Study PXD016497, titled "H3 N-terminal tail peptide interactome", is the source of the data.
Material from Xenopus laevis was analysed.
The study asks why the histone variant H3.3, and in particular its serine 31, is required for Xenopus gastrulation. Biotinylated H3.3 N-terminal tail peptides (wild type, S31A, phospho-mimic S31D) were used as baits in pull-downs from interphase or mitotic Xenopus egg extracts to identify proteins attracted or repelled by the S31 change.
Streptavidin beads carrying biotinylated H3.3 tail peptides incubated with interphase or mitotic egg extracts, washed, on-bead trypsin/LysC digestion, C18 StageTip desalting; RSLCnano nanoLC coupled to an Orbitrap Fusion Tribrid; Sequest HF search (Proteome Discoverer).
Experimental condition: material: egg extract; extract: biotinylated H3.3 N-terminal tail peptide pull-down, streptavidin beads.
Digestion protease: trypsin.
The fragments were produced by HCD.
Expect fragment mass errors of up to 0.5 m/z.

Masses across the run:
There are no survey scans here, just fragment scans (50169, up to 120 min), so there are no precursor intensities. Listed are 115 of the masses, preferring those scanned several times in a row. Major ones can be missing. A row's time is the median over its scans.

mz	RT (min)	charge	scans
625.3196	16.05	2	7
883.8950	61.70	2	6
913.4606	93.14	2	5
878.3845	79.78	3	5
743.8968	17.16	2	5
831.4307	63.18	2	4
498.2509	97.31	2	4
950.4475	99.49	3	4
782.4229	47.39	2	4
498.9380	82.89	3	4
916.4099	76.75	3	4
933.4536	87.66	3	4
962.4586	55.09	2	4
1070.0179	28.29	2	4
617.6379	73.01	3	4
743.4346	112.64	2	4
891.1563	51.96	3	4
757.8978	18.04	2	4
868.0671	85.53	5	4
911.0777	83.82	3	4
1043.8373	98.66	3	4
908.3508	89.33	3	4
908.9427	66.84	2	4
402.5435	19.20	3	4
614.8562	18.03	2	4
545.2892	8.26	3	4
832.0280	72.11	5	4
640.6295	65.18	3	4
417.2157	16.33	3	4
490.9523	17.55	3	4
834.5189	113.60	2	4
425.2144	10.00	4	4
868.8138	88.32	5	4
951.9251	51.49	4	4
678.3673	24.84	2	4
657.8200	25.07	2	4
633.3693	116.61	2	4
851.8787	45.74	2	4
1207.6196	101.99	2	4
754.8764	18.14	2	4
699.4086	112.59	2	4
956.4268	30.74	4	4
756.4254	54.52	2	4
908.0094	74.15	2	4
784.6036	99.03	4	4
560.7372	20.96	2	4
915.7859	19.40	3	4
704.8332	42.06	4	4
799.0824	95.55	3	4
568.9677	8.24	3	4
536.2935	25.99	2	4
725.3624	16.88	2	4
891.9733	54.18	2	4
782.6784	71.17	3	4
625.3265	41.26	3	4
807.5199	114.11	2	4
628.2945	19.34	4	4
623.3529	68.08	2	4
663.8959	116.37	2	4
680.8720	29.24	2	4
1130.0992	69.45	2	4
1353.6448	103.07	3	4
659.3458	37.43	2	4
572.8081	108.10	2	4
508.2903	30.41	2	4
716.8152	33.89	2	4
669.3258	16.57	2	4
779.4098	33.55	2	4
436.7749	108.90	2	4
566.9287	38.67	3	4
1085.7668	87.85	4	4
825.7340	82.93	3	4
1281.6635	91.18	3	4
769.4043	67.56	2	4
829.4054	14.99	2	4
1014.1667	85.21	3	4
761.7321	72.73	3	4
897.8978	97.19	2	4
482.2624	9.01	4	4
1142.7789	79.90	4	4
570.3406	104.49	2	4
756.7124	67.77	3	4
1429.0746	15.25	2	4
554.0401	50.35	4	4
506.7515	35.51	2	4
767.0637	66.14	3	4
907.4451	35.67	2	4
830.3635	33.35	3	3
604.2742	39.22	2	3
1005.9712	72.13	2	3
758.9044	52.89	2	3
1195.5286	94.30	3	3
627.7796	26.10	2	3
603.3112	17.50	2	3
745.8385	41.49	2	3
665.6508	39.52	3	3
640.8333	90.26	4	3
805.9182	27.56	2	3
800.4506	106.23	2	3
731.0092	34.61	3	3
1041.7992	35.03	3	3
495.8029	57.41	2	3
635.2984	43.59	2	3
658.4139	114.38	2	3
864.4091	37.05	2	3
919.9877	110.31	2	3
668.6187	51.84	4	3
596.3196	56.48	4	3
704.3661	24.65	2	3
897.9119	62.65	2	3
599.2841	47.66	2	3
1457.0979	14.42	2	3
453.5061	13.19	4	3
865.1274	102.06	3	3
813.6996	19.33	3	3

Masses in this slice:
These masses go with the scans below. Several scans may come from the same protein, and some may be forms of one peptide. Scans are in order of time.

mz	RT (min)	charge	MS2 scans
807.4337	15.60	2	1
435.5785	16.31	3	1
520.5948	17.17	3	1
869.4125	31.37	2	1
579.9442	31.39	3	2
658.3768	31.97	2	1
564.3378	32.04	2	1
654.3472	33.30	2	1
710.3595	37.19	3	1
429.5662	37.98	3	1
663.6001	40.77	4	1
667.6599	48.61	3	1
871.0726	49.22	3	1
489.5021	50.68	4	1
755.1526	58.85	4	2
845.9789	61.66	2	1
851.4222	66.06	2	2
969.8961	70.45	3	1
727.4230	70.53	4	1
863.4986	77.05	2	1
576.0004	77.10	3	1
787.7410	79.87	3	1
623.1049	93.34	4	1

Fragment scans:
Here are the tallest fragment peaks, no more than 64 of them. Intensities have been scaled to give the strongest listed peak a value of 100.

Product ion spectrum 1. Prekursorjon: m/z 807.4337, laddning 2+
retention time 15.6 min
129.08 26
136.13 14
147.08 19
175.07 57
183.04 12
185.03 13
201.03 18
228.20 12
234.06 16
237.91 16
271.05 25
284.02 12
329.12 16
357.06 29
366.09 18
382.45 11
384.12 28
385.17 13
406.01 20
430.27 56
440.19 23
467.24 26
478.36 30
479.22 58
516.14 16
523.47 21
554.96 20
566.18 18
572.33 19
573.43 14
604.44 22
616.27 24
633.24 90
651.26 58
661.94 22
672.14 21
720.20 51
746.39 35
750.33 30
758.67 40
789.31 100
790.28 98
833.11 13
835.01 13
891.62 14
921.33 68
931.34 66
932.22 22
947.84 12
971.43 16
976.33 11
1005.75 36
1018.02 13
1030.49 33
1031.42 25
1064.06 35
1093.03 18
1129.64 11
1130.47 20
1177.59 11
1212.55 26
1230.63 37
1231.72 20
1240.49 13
What each peak is: y1 = 175.07, y7 = 746.39, y9 = 931.34, y10 = 1030.49, y11 = 1129.64, y12 = 1230.63, b3 = 271.05, b4 = 384.12, y2-H2O = 228.20, y12-H2O = 1212.55, b4-H2O = 366.09, b5-H2O = 467.24, b6-H2O = 566.18, a2 = 129.08, y9+i = 932.22, y10+i = 1031.42, y12+i = 1231.72
Sequences that fit:
#1 VGNLTVVGKDGDNVAR - probable, 90%
Source protein: Aspartate aminotransferase (got1.S, Q7ZTK9)

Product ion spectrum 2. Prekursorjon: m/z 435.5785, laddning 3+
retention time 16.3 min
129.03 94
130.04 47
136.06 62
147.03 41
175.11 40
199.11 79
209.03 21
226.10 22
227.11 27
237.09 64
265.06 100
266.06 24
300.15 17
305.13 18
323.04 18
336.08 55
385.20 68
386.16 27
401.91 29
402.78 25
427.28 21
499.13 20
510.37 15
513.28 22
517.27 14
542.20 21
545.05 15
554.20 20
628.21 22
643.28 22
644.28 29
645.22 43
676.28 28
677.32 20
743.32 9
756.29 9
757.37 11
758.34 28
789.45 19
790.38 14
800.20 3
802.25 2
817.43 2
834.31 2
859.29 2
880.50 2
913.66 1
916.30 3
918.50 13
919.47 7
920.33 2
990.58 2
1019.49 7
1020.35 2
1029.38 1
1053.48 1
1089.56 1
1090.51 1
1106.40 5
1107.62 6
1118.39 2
What each peak is: y1 = 175.11, y3 = 385.20, y4 = 513.28, y5 = 676.28, y5(3+) = 226.10, y6 = 789.45, y7 = 918.50, y8 = 1019.49, y8(2+) = 510.37, y9 = 1106.40, y9(2+) = 554.20, y10(3+) = 401.91, b2 = 199.11, Imm-Y = 136.06, y7+i = 919.47, y8+i = 1020.35
Sequences that fit:
#1 TPSTELYKPLR - confident, 99%
Source protein: Programmed cell death 6-interacting protein (pdcd6ip, Q9W6C5)

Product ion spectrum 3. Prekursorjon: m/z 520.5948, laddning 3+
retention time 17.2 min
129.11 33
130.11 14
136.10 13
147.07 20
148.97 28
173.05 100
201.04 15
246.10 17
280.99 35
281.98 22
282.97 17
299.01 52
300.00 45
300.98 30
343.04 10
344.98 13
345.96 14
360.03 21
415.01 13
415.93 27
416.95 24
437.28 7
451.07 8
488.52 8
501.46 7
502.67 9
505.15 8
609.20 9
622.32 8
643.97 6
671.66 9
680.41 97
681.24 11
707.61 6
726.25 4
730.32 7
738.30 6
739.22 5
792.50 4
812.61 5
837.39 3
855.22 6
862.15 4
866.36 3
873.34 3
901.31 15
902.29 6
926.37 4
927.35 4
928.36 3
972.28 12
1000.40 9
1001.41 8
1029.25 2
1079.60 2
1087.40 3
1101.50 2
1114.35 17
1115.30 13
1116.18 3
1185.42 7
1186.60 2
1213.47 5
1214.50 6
What each peak is: y1 = 147.07, y2 = 246.10, y3 = 360.03, y5 = 622.32, y7 = 866.36, y8 = 1029.25, y9 = 1185.42, y11(2+) = 680.41, b2 = 201.04, b9 = 1101.50, b12(2+) = 707.61, y1-H2O = 129.11, y3-NH3 = 343.04, a2 = 173.05, Imm-Y = 136.10, y9+i = 1186.60
Sequences that fit:
#1 TVSSRYDEYVNVK - confident, 99%
Source protein: Programmed cell death 6-interacting protein (pdcd6ip, Q9W6C5)

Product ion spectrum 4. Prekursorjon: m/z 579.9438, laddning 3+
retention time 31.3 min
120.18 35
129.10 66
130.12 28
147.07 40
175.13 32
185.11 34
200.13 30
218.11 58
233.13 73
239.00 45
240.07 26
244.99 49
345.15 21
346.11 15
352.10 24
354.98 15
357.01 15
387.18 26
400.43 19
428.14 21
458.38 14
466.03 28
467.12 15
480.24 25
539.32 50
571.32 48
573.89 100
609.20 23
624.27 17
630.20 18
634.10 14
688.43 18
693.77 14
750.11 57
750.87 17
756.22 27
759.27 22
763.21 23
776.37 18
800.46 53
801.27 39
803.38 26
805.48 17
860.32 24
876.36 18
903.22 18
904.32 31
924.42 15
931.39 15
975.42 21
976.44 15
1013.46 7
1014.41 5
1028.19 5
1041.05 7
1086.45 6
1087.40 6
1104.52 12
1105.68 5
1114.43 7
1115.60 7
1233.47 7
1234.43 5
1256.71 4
What each peak is: y1 = 147.07, y2 = 218.11, y6 = 688.43, y7 = 803.38, y8 = 904.32, y9 = 975.42, y10 = 1104.52, y11 = 1233.47, b5 = 634.10, b6 = 763.21, y1-H2O = 129.10, y2-H2O = 200.13, y10-H2O = 1086.45, a2 = 233.13, Imm-F = 120.18, y9+i = 976.44, y10+i = 1105.68, y11+i = 1234.43
Sequences that fit:
#1 FLDEEEATDNDLKAK - confident, 99%
Source protein: Programmed cell death 6-interacting protein (pdcd6ip, Q9W6C5)

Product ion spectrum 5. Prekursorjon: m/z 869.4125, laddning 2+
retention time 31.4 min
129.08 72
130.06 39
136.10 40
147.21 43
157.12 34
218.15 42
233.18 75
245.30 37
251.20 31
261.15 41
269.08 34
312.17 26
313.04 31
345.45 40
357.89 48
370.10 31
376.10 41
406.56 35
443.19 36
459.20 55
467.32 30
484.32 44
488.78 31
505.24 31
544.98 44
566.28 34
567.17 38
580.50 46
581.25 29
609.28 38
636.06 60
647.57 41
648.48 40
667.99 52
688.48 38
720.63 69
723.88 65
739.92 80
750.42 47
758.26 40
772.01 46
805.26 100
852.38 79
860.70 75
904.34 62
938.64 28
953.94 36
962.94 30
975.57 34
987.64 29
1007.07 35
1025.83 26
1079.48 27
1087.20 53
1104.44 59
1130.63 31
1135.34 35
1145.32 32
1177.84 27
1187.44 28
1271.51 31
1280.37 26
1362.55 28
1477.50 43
The same neutral mass as scan 4, in a different charge state and at about the same time. Shared peaks include that scan's y2, y8, y9 and y10.
What each peak is: y2 = 218.15, y4 = 459.20, y8 = 904.34, y9 = 975.57, y10 = 1104.44, y12 = 1362.55, y13 = 1477.50, b2 = 261.15, b3 = 376.10, b4 = 505.24, a2 = 233.18, precursor-H2O(2+) = 860.70
Sequences that fit:
#1 FLDEEEATDNDLKAK - confident, 99%
Source protein: Programmed cell death 6-interacting protein (pdcd6ip, Q9W6C5)

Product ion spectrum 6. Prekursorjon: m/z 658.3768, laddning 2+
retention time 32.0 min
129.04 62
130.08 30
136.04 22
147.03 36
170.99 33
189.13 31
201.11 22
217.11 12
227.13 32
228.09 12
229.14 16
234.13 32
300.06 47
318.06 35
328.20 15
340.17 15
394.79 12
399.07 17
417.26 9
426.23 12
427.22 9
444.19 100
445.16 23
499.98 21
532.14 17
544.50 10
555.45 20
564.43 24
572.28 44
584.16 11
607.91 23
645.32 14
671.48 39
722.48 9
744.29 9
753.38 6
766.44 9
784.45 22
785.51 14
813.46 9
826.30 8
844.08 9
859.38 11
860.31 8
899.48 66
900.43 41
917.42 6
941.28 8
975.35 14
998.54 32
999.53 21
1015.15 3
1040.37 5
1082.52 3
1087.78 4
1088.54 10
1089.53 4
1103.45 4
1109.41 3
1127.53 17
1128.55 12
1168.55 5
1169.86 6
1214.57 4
What each peak is: y1 = 147.03, y2 = 234.13, y4 = 444.19, y5 = 572.28, y6 = 671.48, y7 = 784.45, y8 = 899.48, y9 = 998.54, y9(2+) = 499.98, y10 = 1127.53, y10(2+) = 564.43, y11 = 1214.57, y11(2+) = 607.91, b2 = 189.13, b3 = 318.06, b4 = 417.26, b5 = 532.14, b6 = 645.32, b7 = 744.29, b10 = 1082.52, y1-H2O = 129.04, y2-NH3 = 217.11, y4-H2O = 426.23, y7-H2O = 766.44, b2-H2O = 170.99, b3-H2O = 300.06, b4-H2O = 399.07, y4+i = 445.16, y7+i = 785.51, y8+i = 900.43, y9+i = 999.53, y10+i = 1128.55
Sequences that fit:
#1 TSEVDLVKPLSK - confident, 99%
Source protein: Programmed cell death 6-interacting protein (pdcd6ip, Q9W6C5)

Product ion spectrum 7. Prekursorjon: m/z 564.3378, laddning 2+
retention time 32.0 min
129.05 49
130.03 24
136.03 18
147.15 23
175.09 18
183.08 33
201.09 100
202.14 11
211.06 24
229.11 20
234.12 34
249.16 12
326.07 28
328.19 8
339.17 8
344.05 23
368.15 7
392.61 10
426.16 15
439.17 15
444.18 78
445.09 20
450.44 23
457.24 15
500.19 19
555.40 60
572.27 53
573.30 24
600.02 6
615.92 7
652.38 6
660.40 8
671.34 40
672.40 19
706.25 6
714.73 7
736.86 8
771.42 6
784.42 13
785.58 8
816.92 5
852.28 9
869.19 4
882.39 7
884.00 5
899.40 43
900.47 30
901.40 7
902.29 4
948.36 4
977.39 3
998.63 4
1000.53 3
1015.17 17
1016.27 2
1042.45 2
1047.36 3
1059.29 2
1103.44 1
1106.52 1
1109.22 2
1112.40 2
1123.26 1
Against scan 6, the neutral mass is about 188.08 Da lighter. Recurring here: that scan's y2, y4, y5, y6, y7, y8, y9 and y9(2+). Shifted by that mass: that scan's b4 to 229.11 (b2 here), b5 to 344.05 (b3 here), b6 to 457.24 (b4 here).
What each peak is: y1 = 147.15, y2 = 234.12, y4 = 444.18, y5 = 572.27, y6 = 671.34, y7 = 784.42, y7(2+) = 392.61, y8 = 899.40, y8(2+) = 450.44, y9 = 998.63, y9(2+) = 500.19, b2 = 229.11, b3 = 344.05, b4 = 457.24, y1-H2O = 129.05, y4-H2O = 426.16, y8-NH3 = 882.39, b2-H2O = 211.06, b3-H2O = 326.07, b4-H2O = 439.17, a2 = 201.09, precursor-H2O(2+) = 555.40, y4+i = 445.09, y5+i = 573.30, y6+i = 672.40, y7+i = 785.58, y8+i = 900.47
Sequences that fit:
#1 EVDLVKPLSK - confident, 99%
Source protein: Programmed cell death 6-interacting protein (pdcd6ip, Q9W6C5)

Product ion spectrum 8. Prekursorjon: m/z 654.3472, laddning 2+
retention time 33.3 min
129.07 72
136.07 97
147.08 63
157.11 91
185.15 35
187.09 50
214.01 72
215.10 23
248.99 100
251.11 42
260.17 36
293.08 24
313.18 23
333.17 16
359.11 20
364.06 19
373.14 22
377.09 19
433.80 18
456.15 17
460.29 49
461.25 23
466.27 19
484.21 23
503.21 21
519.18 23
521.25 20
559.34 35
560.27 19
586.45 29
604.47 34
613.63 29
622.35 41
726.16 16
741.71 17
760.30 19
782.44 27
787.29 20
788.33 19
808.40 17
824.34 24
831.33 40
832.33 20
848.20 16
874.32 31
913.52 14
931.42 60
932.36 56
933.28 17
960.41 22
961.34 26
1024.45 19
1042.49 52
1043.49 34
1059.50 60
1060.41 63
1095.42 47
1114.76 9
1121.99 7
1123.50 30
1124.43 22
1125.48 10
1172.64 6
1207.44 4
What each peak is: y1 = 147.08, y2 = 260.17, y4 = 460.29, y5 = 559.34, y7 = 787.29, y8 = 874.32, y9 = 931.42, y9(2+) = 466.27, y10 = 1059.50, b2 = 248.99, b3 = 377.09, b8 = 848.20, y1-H2O = 129.07, y9-H2O = 913.52, b5-H2O = 503.21, b8-NH3 = 831.33, b3-H2O or y3 = 359.11, b5 or y10-H2O(2+) = 521.25, b8-NH3+i = 832.33
Sequences that fit:
#1 TM[Oxidation]QGSEVVTVLK - confident, 99%
Source protein: Programmed cell death 6-interacting protein (pdcd6ip, Q9W6C5)

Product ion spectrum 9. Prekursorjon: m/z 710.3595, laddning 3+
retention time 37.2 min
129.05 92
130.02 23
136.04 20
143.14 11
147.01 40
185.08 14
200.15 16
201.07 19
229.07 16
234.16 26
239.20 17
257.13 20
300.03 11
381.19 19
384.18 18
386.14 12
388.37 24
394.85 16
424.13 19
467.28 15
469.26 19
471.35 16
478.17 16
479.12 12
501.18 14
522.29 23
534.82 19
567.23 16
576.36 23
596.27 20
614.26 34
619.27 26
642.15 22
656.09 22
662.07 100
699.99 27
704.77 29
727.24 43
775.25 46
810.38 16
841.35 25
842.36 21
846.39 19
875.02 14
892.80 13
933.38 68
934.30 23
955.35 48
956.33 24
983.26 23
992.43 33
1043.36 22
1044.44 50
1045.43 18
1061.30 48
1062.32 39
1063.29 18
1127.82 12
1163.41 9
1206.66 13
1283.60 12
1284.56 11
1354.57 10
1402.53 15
What each peak is: y1 = 147.01, y2 = 234.16, y3 = 381.19, y6 = 775.25, y6(2+) = 388.37, y7 = 846.39, y8 = 933.38, y8(2+) = 467.28, y9 = 1061.30, y12 = 1402.53, b2 = 257.13, b3 = 386.14, b4 = 501.18, b5 = 614.26, b6 = 727.24, b7 = 841.35, b8 = 955.35, b8(2+) = 478.17, b9(2+) = 534.82, b11 = 1283.60, b11(2+) = 642.15, b12 = 1354.57, b14(2+) = 810.38, b15(2+) = 875.02, b17(2+) = 992.43, y9-H2O = 1043.36, y9-H2O(2+) = 522.29, b5-H2O = 596.27, a2 = 229.07, y1-H2O or b2(2+) = 129.05, y8+i = 934.30, b8+i = 956.33, y9+i = 1062.32, b11+i = 1284.56
Sequences that fit:
#1 KQEDLLNNIQSAHQEFSK - confident, 99%
Source protein: Programmed cell death 6-interacting protein (pdcd6ip, Q9W6C5)

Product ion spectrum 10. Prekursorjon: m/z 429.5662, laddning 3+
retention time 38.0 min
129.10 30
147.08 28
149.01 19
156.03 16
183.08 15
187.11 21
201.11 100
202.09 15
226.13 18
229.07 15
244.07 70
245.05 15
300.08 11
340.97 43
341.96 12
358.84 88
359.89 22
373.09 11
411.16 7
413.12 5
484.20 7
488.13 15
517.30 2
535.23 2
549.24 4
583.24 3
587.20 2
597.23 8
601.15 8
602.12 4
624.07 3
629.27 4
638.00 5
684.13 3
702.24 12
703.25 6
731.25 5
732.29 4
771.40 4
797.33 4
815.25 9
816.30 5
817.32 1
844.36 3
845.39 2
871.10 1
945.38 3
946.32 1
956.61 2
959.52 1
What each peak is: y1 = 147.08, y3 = 373.09, y3(2+) = 187.11, b3 = 358.84, b5 = 587.20, b6 = 702.24, b3-H2O = 340.97, b6-H2O = 684.13, y4 or b4 = 488.13, b3+i = 359.89, b6+i = 703.25
Sequences that fit:
#1 KETEVDPDILK - possible, 55%
#2 DLLTLDEKDPK - unlikely, 15%
More than one peptide fits the precursor and some of the fragments.
Source protein: Zinc finger protein 160 (xlcgf26.1l.L, A0A8J1LU86), if the peptide is right

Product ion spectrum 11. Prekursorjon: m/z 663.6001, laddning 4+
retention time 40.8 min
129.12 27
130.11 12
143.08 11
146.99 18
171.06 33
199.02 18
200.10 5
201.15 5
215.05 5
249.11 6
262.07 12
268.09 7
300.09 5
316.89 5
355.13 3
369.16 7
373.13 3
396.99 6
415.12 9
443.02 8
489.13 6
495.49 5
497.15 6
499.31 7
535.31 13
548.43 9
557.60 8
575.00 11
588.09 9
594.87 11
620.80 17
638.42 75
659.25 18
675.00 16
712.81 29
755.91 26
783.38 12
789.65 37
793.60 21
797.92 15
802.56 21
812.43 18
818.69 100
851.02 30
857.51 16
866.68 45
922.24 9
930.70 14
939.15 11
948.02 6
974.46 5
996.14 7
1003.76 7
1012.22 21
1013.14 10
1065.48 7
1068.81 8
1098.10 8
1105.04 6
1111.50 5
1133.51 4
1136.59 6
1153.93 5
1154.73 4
What each peak is: y1 = 146.99, y2 = 262.07, y5 = 588.09, y15(2+) = 866.68, y16(2+) = 930.70, y16(3+) = 620.80, y17(2+) = 1012.22, y18(2+) = 1068.81, y18(3+) = 712.81, y19(3+) = 755.91, y20(3+) = 789.65, y21(3+) = 818.69, y22(3+) = 851.02, b2 = 199.02, y1-H2O = 129.12, y15-H2O(2+) = 857.51, b3-H2O = 268.09, b4-H2O = 369.16, a2 = 171.06, precursor-H2O(4+) = 659.25
Sequences that fit:
#1 TPSTELYKPLRSEGSNFRNVLDK - confident, 99%
Source protein: Programmed cell death 6-interacting protein (pdcd6ip, Q9W6C5)

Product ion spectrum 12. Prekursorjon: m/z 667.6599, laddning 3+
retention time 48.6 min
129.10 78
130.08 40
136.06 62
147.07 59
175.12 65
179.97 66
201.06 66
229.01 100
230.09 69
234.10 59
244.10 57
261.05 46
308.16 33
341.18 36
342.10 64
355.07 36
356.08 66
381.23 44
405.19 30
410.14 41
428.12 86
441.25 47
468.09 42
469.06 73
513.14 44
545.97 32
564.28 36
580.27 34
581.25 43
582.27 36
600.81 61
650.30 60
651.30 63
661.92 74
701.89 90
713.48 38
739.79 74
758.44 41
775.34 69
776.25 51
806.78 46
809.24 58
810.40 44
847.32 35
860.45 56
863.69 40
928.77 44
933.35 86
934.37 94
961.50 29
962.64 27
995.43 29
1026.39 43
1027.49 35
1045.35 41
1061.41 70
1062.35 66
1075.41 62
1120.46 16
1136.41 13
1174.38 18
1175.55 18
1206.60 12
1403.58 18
Against scan 9, this peptide measures about 128.10 Da lighter. Recurring here: that scan's y1, y2, y3, y6, y8 and y9.
What each peak is: y1 = 147.07, y2 = 234.10, y3 = 381.23, y6 = 775.34, y8 = 933.35, y9 = 1061.41, y10 = 1174.38, y12(2+) = 701.89, y13(2+) = 758.44, y1-H2O = 129.10, precursor-H2O(3+) = 661.92
Sequences that fit:
#1 QEDLLNNIQSAHQEFSK - confident, 99%
Source protein: Programmed cell death 6-interacting protein (pdcd6ip, Q9W6C5)

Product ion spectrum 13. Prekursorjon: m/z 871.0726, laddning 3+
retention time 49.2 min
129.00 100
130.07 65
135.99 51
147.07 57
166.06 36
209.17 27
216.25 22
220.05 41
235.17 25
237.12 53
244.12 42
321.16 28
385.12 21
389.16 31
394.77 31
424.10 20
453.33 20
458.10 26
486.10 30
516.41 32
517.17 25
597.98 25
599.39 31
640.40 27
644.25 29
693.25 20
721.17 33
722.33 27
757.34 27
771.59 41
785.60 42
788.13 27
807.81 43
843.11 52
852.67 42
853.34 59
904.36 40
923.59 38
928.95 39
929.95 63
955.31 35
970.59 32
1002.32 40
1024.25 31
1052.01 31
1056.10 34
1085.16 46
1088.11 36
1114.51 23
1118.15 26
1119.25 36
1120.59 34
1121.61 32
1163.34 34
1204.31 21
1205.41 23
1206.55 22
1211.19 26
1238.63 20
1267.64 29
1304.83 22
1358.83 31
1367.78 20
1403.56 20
What each peak is: nothing assigned
Sequences that fit: no peptide assigned

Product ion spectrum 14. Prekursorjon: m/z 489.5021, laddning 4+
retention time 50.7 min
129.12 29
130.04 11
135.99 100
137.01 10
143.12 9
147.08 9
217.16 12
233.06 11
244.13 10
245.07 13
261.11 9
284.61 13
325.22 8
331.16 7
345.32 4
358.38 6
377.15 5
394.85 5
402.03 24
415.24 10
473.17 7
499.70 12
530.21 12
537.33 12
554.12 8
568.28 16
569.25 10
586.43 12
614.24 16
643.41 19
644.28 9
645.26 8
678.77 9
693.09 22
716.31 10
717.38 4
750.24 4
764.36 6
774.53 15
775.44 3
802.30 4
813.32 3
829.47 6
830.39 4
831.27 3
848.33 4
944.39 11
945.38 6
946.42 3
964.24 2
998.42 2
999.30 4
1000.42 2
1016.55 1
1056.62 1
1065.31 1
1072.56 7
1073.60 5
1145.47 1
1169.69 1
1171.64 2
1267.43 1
What each peak is: y3 = 402.03, y4 = 530.21, y6 = 716.31, y7 = 829.47, y7(2+) = 415.24, y8 = 944.39, y9 = 1072.56, y10 = 1171.64, y10(2+) = 586.43, y11(2+) = 643.41, y12(2+) = 693.09, y13(2+) = 774.53, b2-H2O = 261.11, Imm-Y = 135.99, y6+i = 717.38, y7+i = 830.39, y8+i = 945.38, y9+i = 1073.60
Sequences that fit:
#1 YDEYVNVKDLADKINR - confident, 99%
Source protein: Programmed cell death 6-interacting protein (pdcd6ip, Q9W6C5)

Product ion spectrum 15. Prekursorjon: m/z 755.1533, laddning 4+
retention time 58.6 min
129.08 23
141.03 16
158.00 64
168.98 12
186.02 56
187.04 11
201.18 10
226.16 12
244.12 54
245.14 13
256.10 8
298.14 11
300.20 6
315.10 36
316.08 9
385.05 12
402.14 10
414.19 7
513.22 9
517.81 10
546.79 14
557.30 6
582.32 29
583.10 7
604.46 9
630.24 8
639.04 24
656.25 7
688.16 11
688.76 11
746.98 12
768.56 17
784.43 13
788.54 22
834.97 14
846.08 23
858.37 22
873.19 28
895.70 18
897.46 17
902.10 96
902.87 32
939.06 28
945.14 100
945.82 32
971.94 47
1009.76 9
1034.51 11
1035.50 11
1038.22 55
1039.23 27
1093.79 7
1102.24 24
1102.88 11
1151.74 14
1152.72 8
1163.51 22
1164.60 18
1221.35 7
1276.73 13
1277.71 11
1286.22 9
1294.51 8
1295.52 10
What each peak is: y2 = 244.12, y5 = 557.30, y6 = 656.25, y7 = 784.43, y8 = 897.46, y9 = 1034.51, y9(2+) = 517.81, y10 = 1163.51, y10(2+) = 582.32, y11 = 1276.73, y11(2+) = 639.04, y14(2+) = 788.54, y15(2+) = 846.08, y16(2+) = 895.70, y18(2+) = 1009.76, y19(2+) = 1038.22, y20(2+) = 1102.24, y21(2+) = 1151.74, y23(3+) = 834.97, y26(3+) = 945.14, b2 = 186.02, b4 = 402.14, y1-H2O = 129.08, y2-H2O = 226.16, y3-NH3 = 298.14, y20-NH3(2+) = 1093.79, b2-NH3 = 168.98, b4-NH3 = 385.05, a2 = 158.00, y3 or b3 = 315.10, y25(3+) or b25(3+) = 902.10, y10+i = 1164.60, y11+i = 1277.71
Sequences that fit:
#1 NAESNAEVKGLDVDSLVIEHIQVNKAPK - confident, 99%
Source protein: Large ribosomal subunit protein uL22 (rpl17.L, Q7ZY53)

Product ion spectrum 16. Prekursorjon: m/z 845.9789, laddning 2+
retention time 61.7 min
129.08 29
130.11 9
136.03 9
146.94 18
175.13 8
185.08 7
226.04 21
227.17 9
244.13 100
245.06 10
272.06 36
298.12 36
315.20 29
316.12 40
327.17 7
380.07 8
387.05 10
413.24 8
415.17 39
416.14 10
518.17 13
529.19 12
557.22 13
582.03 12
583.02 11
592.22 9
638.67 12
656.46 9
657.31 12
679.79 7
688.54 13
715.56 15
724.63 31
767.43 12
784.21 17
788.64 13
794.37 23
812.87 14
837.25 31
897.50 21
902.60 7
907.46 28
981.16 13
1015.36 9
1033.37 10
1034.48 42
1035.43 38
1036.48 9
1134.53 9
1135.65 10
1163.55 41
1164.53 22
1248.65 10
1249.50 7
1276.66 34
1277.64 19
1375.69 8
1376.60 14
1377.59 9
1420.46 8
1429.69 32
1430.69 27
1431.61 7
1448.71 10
Against scan 15, the neutral mass is about 1326.64 Da lighter. The peaks in common include that scan's y2, y5, y6, y8, y9, y10, y11 and y14(2+).
What each peak is: y1 = 146.94, y2 = 244.13, y3 = 315.20, y5 = 557.22, y6 = 656.46, y8 = 897.50, y9 = 1034.48, y10 = 1163.55, y11 = 1276.66, y12 = 1375.69, y12(2+) = 688.54, y14(2+) = 788.64, b3 = 316.12, b4 = 415.17, b6 = 657.31, b7 = 794.37, b8 = 907.46, b10 = 1134.53, b11 = 1248.65, b12 = 1376.60, b13(2+) = 724.63, y1-H2O = 129.08, y2-H2O = 226.04, y7-NH3 = 767.43, b2-H2O = 185.08, b3-H2O = 298.12, b13-H2O = 1429.69, a2 = 175.13, precursor-H2O(2+) = 837.25, b4+i = 416.14, y10+i = 1164.53, b11+i = 1249.50, y11+i = 1277.64, b12+i = 1377.59
Sequences that fit:
#1 DSLVIEHIQVNKAPK - confident, 99%
Source protein: Large ribosomal subunit protein uL22 (rpl17.L, Q7ZY53)

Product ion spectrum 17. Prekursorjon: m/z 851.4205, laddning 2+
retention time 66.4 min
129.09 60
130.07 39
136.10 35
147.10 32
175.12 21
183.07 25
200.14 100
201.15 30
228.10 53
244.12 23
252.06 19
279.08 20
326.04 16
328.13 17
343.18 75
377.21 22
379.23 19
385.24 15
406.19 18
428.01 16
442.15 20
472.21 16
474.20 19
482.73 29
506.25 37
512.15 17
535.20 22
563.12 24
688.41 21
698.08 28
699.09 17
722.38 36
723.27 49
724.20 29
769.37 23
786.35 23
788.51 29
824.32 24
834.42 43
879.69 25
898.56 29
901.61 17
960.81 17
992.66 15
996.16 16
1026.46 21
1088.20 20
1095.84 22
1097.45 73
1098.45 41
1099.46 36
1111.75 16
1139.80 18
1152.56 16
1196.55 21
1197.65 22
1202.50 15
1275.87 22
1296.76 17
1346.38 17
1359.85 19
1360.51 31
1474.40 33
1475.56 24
What each peak is: y1 = 147.10, y4 = 406.19, y5 = 535.20, y6 = 698.08, y8 = 898.56, y9 = 1026.46, y10 = 1097.45, y11 = 1196.55, y12 = 1359.85, y13 = 1474.40, b2 = 228.10, b3 = 343.18, b4 = 506.25, b11 = 1296.76, y1-H2O = 129.09, b3-NH3 = 326.04, b7-H2O = 786.35, a2 = 200.14, Imm-Y = 136.10, y6+i = 699.09, y10+i = 1098.45, y13+i = 1475.56
Sequences that fit:
#1 NIDYVAQSIYEASTK - possible, 50%
#2 NLDYVAQSIYEASTK - possible, 50%
I/L variants: identical fragment masses.
Source protein: Aspartate aminotransferase (got1.S, Q7ZTK9)

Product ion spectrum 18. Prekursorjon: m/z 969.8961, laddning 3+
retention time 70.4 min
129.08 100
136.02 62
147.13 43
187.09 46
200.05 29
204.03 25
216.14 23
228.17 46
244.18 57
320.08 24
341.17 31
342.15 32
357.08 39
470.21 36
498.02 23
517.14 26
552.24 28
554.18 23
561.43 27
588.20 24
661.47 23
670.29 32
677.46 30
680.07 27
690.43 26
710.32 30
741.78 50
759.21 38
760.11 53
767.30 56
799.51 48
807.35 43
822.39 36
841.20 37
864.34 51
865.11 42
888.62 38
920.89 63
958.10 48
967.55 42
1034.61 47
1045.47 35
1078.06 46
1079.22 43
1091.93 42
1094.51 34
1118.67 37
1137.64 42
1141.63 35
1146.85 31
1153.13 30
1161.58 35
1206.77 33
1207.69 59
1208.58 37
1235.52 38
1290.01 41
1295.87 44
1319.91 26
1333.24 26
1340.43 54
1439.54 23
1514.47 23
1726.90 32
What each peak is: y1 = 147.13, y6 = 670.29, y7 = 767.30, y9 = 967.55, y12 = 1206.77, y14(2+) = 710.32, y15(2+) = 759.21, y17 = 1726.90, y17(2+) = 864.34, y26(2+) = 1340.43, b2 = 228.17, b3 = 341.17, b4 = 470.21, b27(3+) = 920.89, y1-H2O = 129.08, b5-NH3 = 552.24, a2 = 200.05
Sequences that fit:
#1 NLLEVQGPETVPLPNVPAASLPAKPVKK selected as M+1 - probable, 90%
Source protein: Charged multivesicular body protein 4b (chmp4b, Q5XGW6)

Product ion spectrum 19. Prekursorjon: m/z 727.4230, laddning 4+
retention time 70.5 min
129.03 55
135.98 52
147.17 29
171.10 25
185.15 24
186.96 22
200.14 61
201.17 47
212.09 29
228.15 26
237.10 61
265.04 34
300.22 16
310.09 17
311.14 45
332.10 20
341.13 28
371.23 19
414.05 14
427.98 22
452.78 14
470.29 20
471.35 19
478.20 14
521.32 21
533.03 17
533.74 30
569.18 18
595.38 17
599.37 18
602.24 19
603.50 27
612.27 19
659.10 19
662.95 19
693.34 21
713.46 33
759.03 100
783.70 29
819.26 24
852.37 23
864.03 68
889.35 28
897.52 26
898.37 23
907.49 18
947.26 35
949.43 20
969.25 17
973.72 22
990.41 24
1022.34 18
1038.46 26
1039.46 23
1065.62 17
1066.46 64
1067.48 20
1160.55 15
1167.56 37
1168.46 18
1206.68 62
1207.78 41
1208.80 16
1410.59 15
What each peak is: y1 = 147.17, y5 = 599.37, y5(2+) = 300.22, y10 = 1038.46, y12 = 1206.68, y15(2+) = 759.03, y17(2+) = 864.03, b2 = 228.15, b3 = 341.13, b4 = 470.29, b5 = 569.18, y1-H2O = 129.03, a2 = 200.14, y12+i = 1207.78
Sequences that fit:
#1 NLLEVQGPETVPLPNVPAASLPAKPVKK - probable, 90%
Source protein: Charged multivesicular body protein 4b (chmp4b, Q5XGW6)

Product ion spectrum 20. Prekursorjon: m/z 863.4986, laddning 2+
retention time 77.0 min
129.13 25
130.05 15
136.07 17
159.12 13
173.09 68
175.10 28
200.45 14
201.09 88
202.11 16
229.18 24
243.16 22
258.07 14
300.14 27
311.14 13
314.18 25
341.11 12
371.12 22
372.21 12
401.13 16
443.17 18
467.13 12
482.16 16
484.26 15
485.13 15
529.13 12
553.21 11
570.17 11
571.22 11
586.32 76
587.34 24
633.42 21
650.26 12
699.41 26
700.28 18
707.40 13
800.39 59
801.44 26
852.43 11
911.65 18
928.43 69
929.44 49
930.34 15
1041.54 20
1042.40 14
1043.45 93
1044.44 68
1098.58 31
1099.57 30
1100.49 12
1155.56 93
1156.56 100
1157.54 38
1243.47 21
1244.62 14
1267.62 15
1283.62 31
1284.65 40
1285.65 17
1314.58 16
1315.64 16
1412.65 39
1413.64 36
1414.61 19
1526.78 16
What each peak is: y1 = 175.10, y3 = 401.13, y4 = 529.13, y5 = 586.32, y6 = 699.41, y7 = 800.39, y8 = 928.43, y9 = 1041.54, y10 = 1098.58, y11 = 1155.56, y12 = 1283.62, y13 = 1412.65, b2 = 201.09, b3 = 314.18, b4 = 443.17, b5 = 571.22, y12-H2O(2+) = 633.42, b5-H2O = 553.21, a2 = 173.09, y5+i = 587.34, y7+i = 801.44, y8+i = 929.44, y9+i = 1042.40, y13+i = 1413.64
Sequences that fit:
#1 TVIEQGGIQTIGQLIR - confident, 99%
Source protein: Programmed cell death 6-interacting protein (pdcd6ip, Q9W6C5)

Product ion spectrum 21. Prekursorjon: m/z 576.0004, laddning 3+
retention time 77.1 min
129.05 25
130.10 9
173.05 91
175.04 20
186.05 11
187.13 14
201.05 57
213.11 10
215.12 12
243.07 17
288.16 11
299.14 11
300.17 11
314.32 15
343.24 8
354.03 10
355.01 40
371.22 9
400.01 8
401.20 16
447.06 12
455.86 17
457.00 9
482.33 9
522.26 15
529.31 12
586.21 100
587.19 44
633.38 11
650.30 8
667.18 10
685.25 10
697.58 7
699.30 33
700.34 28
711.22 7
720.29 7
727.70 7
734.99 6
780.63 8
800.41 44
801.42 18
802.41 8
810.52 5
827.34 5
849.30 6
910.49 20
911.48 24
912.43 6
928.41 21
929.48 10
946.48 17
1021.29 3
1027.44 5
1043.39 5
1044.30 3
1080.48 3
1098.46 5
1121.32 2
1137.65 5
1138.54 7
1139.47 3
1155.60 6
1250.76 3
The same neutral mass as scan 20, at another charge and at about the same time. Recurring here: that scan's y3, y4, y5, y6, y7, y8, y10 and y11.
What each peak is: y1 = 175.04, y2 = 288.16, y3 = 401.20, y4 = 529.31, y5 = 586.21, y6 = 699.30, y7 = 800.41, y8 = 928.41, y10 = 1098.46, y11 = 1155.60, b2 = 201.05, b7 = 685.25, b7(2+) = 343.24, b10 = 1027.44, b14(2+) = 720.29, y8-H2O = 910.49, y8-NH3 = 911.48, y8-H2O(2+) = 455.86, y10-H2O = 1080.48, y11-H2O = 1137.65, y11-NH3 = 1138.54, y12-H2O(2+) = 633.38, b7-H2O = 667.18, a2 = 173.05, y5+i = 587.19, y7+i = 801.42, y8-NH3+i = 912.43, y8+i = 929.48, y11-NH3+i = 1139.47
Sequences that fit:
#1 TVIEQGGIQTIGQLIR - confident, 99%
Source protein: Programmed cell death 6-interacting protein (pdcd6ip, Q9W6C5)

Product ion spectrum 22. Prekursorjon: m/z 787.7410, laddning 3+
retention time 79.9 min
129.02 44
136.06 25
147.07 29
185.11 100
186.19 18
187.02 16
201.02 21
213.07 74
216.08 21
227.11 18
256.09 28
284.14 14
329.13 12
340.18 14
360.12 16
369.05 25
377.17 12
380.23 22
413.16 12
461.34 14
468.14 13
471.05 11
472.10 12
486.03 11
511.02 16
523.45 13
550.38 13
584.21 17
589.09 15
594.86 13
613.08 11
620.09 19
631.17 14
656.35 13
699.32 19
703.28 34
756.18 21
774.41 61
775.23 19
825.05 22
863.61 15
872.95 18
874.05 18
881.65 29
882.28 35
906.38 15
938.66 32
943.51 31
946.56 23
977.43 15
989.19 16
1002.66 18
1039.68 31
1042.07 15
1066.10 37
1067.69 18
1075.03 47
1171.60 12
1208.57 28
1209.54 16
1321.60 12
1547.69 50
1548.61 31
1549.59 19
What each peak is: y1 = 147.07, y3 = 360.12, y5 = 631.17, y7 = 946.56, y9 = 1208.57, y10 = 1321.60, y12 = 1547.69, y12(2+) = 774.41, y13(2+) = 825.05, y13(3+) = 550.38, y14(2+) = 882.28, y15(2+) = 938.66, y16(2+) = 989.19, y17(2+) = 1039.68, y18(2+) = 1075.03, b2 = 213.07, b3 = 284.14, y1-H2O = 129.02, y14-H2O(2+) = 872.95, y18-H2O(2+) = 1066.10, b13-H2O(2+) = 699.32, a2 = 185.11, a3 = 256.09, y9+i = 1209.54, y12+i = 1548.61
Sequences that fit:
#1 IVATTLNTPELFDEWRDNVK - confident, 99%
Source protein: Aspartate aminotransferase (got1.S, Q7ZTK9)

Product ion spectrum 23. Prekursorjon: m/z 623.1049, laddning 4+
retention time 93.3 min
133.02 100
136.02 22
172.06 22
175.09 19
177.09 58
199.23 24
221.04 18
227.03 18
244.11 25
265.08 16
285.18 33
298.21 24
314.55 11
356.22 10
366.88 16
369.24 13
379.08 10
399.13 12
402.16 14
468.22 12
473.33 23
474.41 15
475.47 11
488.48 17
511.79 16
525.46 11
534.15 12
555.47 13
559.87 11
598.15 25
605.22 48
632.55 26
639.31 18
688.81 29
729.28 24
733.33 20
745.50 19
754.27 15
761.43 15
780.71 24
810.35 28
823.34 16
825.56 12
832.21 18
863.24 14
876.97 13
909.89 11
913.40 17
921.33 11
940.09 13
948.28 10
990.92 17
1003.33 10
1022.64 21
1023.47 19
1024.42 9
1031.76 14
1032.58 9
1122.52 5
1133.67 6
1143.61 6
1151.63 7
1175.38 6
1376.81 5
What each peak is: y2 = 244.11, y7 = 810.35, y9 = 1022.64, y9(2+) = 511.79, y11(2+) = 632.55, y12 = 1376.81, y12(2+) = 688.81, y13(2+) = 745.50, b2 = 172.06, b3 = 285.18, y2-NH3 = 227.03, y10-NH3 = 1133.67, y21-NH3(2+) = 1151.63, b12-H2O(2+) = 605.22
Sequences that fit:
#1 NGIIITTSEAILLQLVADKDHPK - confident, 99%
Source protein: Isochorismatase domain-containing protein 1 (isoc1, Q5PQA5)

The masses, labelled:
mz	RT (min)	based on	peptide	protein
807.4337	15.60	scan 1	VGNLTVVGKDGDNVAR	got1.S
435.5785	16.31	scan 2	TPSTELYKPLR	pdcd6ip
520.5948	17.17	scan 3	TVSSRYDEYVNVK	pdcd6ip
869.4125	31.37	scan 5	FLDEEEATDNDLKAK	pdcd6ip
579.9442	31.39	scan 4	FLDEEEATDNDLKAK	pdcd6ip
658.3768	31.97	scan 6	TSEVDLVKPLSK	pdcd6ip
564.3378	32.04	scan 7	EVDLVKPLSK	pdcd6ip
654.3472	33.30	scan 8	TM[Oxidation]QGSEVVTVLK	pdcd6ip
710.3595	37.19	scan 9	KQEDLLNNIQSAHQEFSK	pdcd6ip
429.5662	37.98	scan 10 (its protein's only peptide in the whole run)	KETEVDPDILK (uncertain)	xlcgf26.1l.L, if the peptide is right (rests on one peptide)
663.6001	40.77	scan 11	TPSTELYKPLRSEGSNFRNVLDK	pdcd6ip
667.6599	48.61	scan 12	QEDLLNNIQSAHQEFSK	pdcd6ip
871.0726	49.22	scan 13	unknown	-
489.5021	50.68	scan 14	YDEYVNVKDLADKINR	pdcd6ip
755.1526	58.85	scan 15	NAESNAEVKGLDVDSLVIEHIQVNKAPK	rpl17.L
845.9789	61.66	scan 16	DSLVIEHIQVNKAPK	rpl17.L
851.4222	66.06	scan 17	NIDYVAQSIYEASTK (I or L uncertain)	got1.S
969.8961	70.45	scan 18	NLLEVQGPETVPLPNVPAASLPAKPVKK selected as M+1	chmp4b
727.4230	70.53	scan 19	NLLEVQGPETVPLPNVPAASLPAKPVKK	chmp4b
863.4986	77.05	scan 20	TVIEQGGIQTIGQLIR	pdcd6ip
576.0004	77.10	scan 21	TVIEQGGIQTIGQLIR	pdcd6ip
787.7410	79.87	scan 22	IVATTLNTPELFDEWRDNVK	got1.S
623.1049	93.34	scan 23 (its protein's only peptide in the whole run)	NGIIITTSEAILLQLVADKDHPK	isoc1 (rests on one peptide)

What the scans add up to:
- Scans 1, 17 and 22: 3 peptides of Aspartate aminotransferase (got1.S, Q7ZTK9). These scans cover residues 266-281, 304-323 and 395-409 of its 411 residues.
- Scans 2, 3, 4, 5, 6, 7, 8, 9, 11, 12, 14, 20 and 21: 11 peptides of Programmed cell death 6-interacting protein (pdcd6ip, Q9W6C5). These scans cover residues 12-23, 285-305, 422-437, 456-470, 478-500, 541-552 and 620-637 of its 867 residues.
- Scans 15 and 16: 2 peptides of Large ribosomal subunit protein uL22 (rpl17.L, Q7ZY53). These scans cover residues 100-127 of its 187 residues.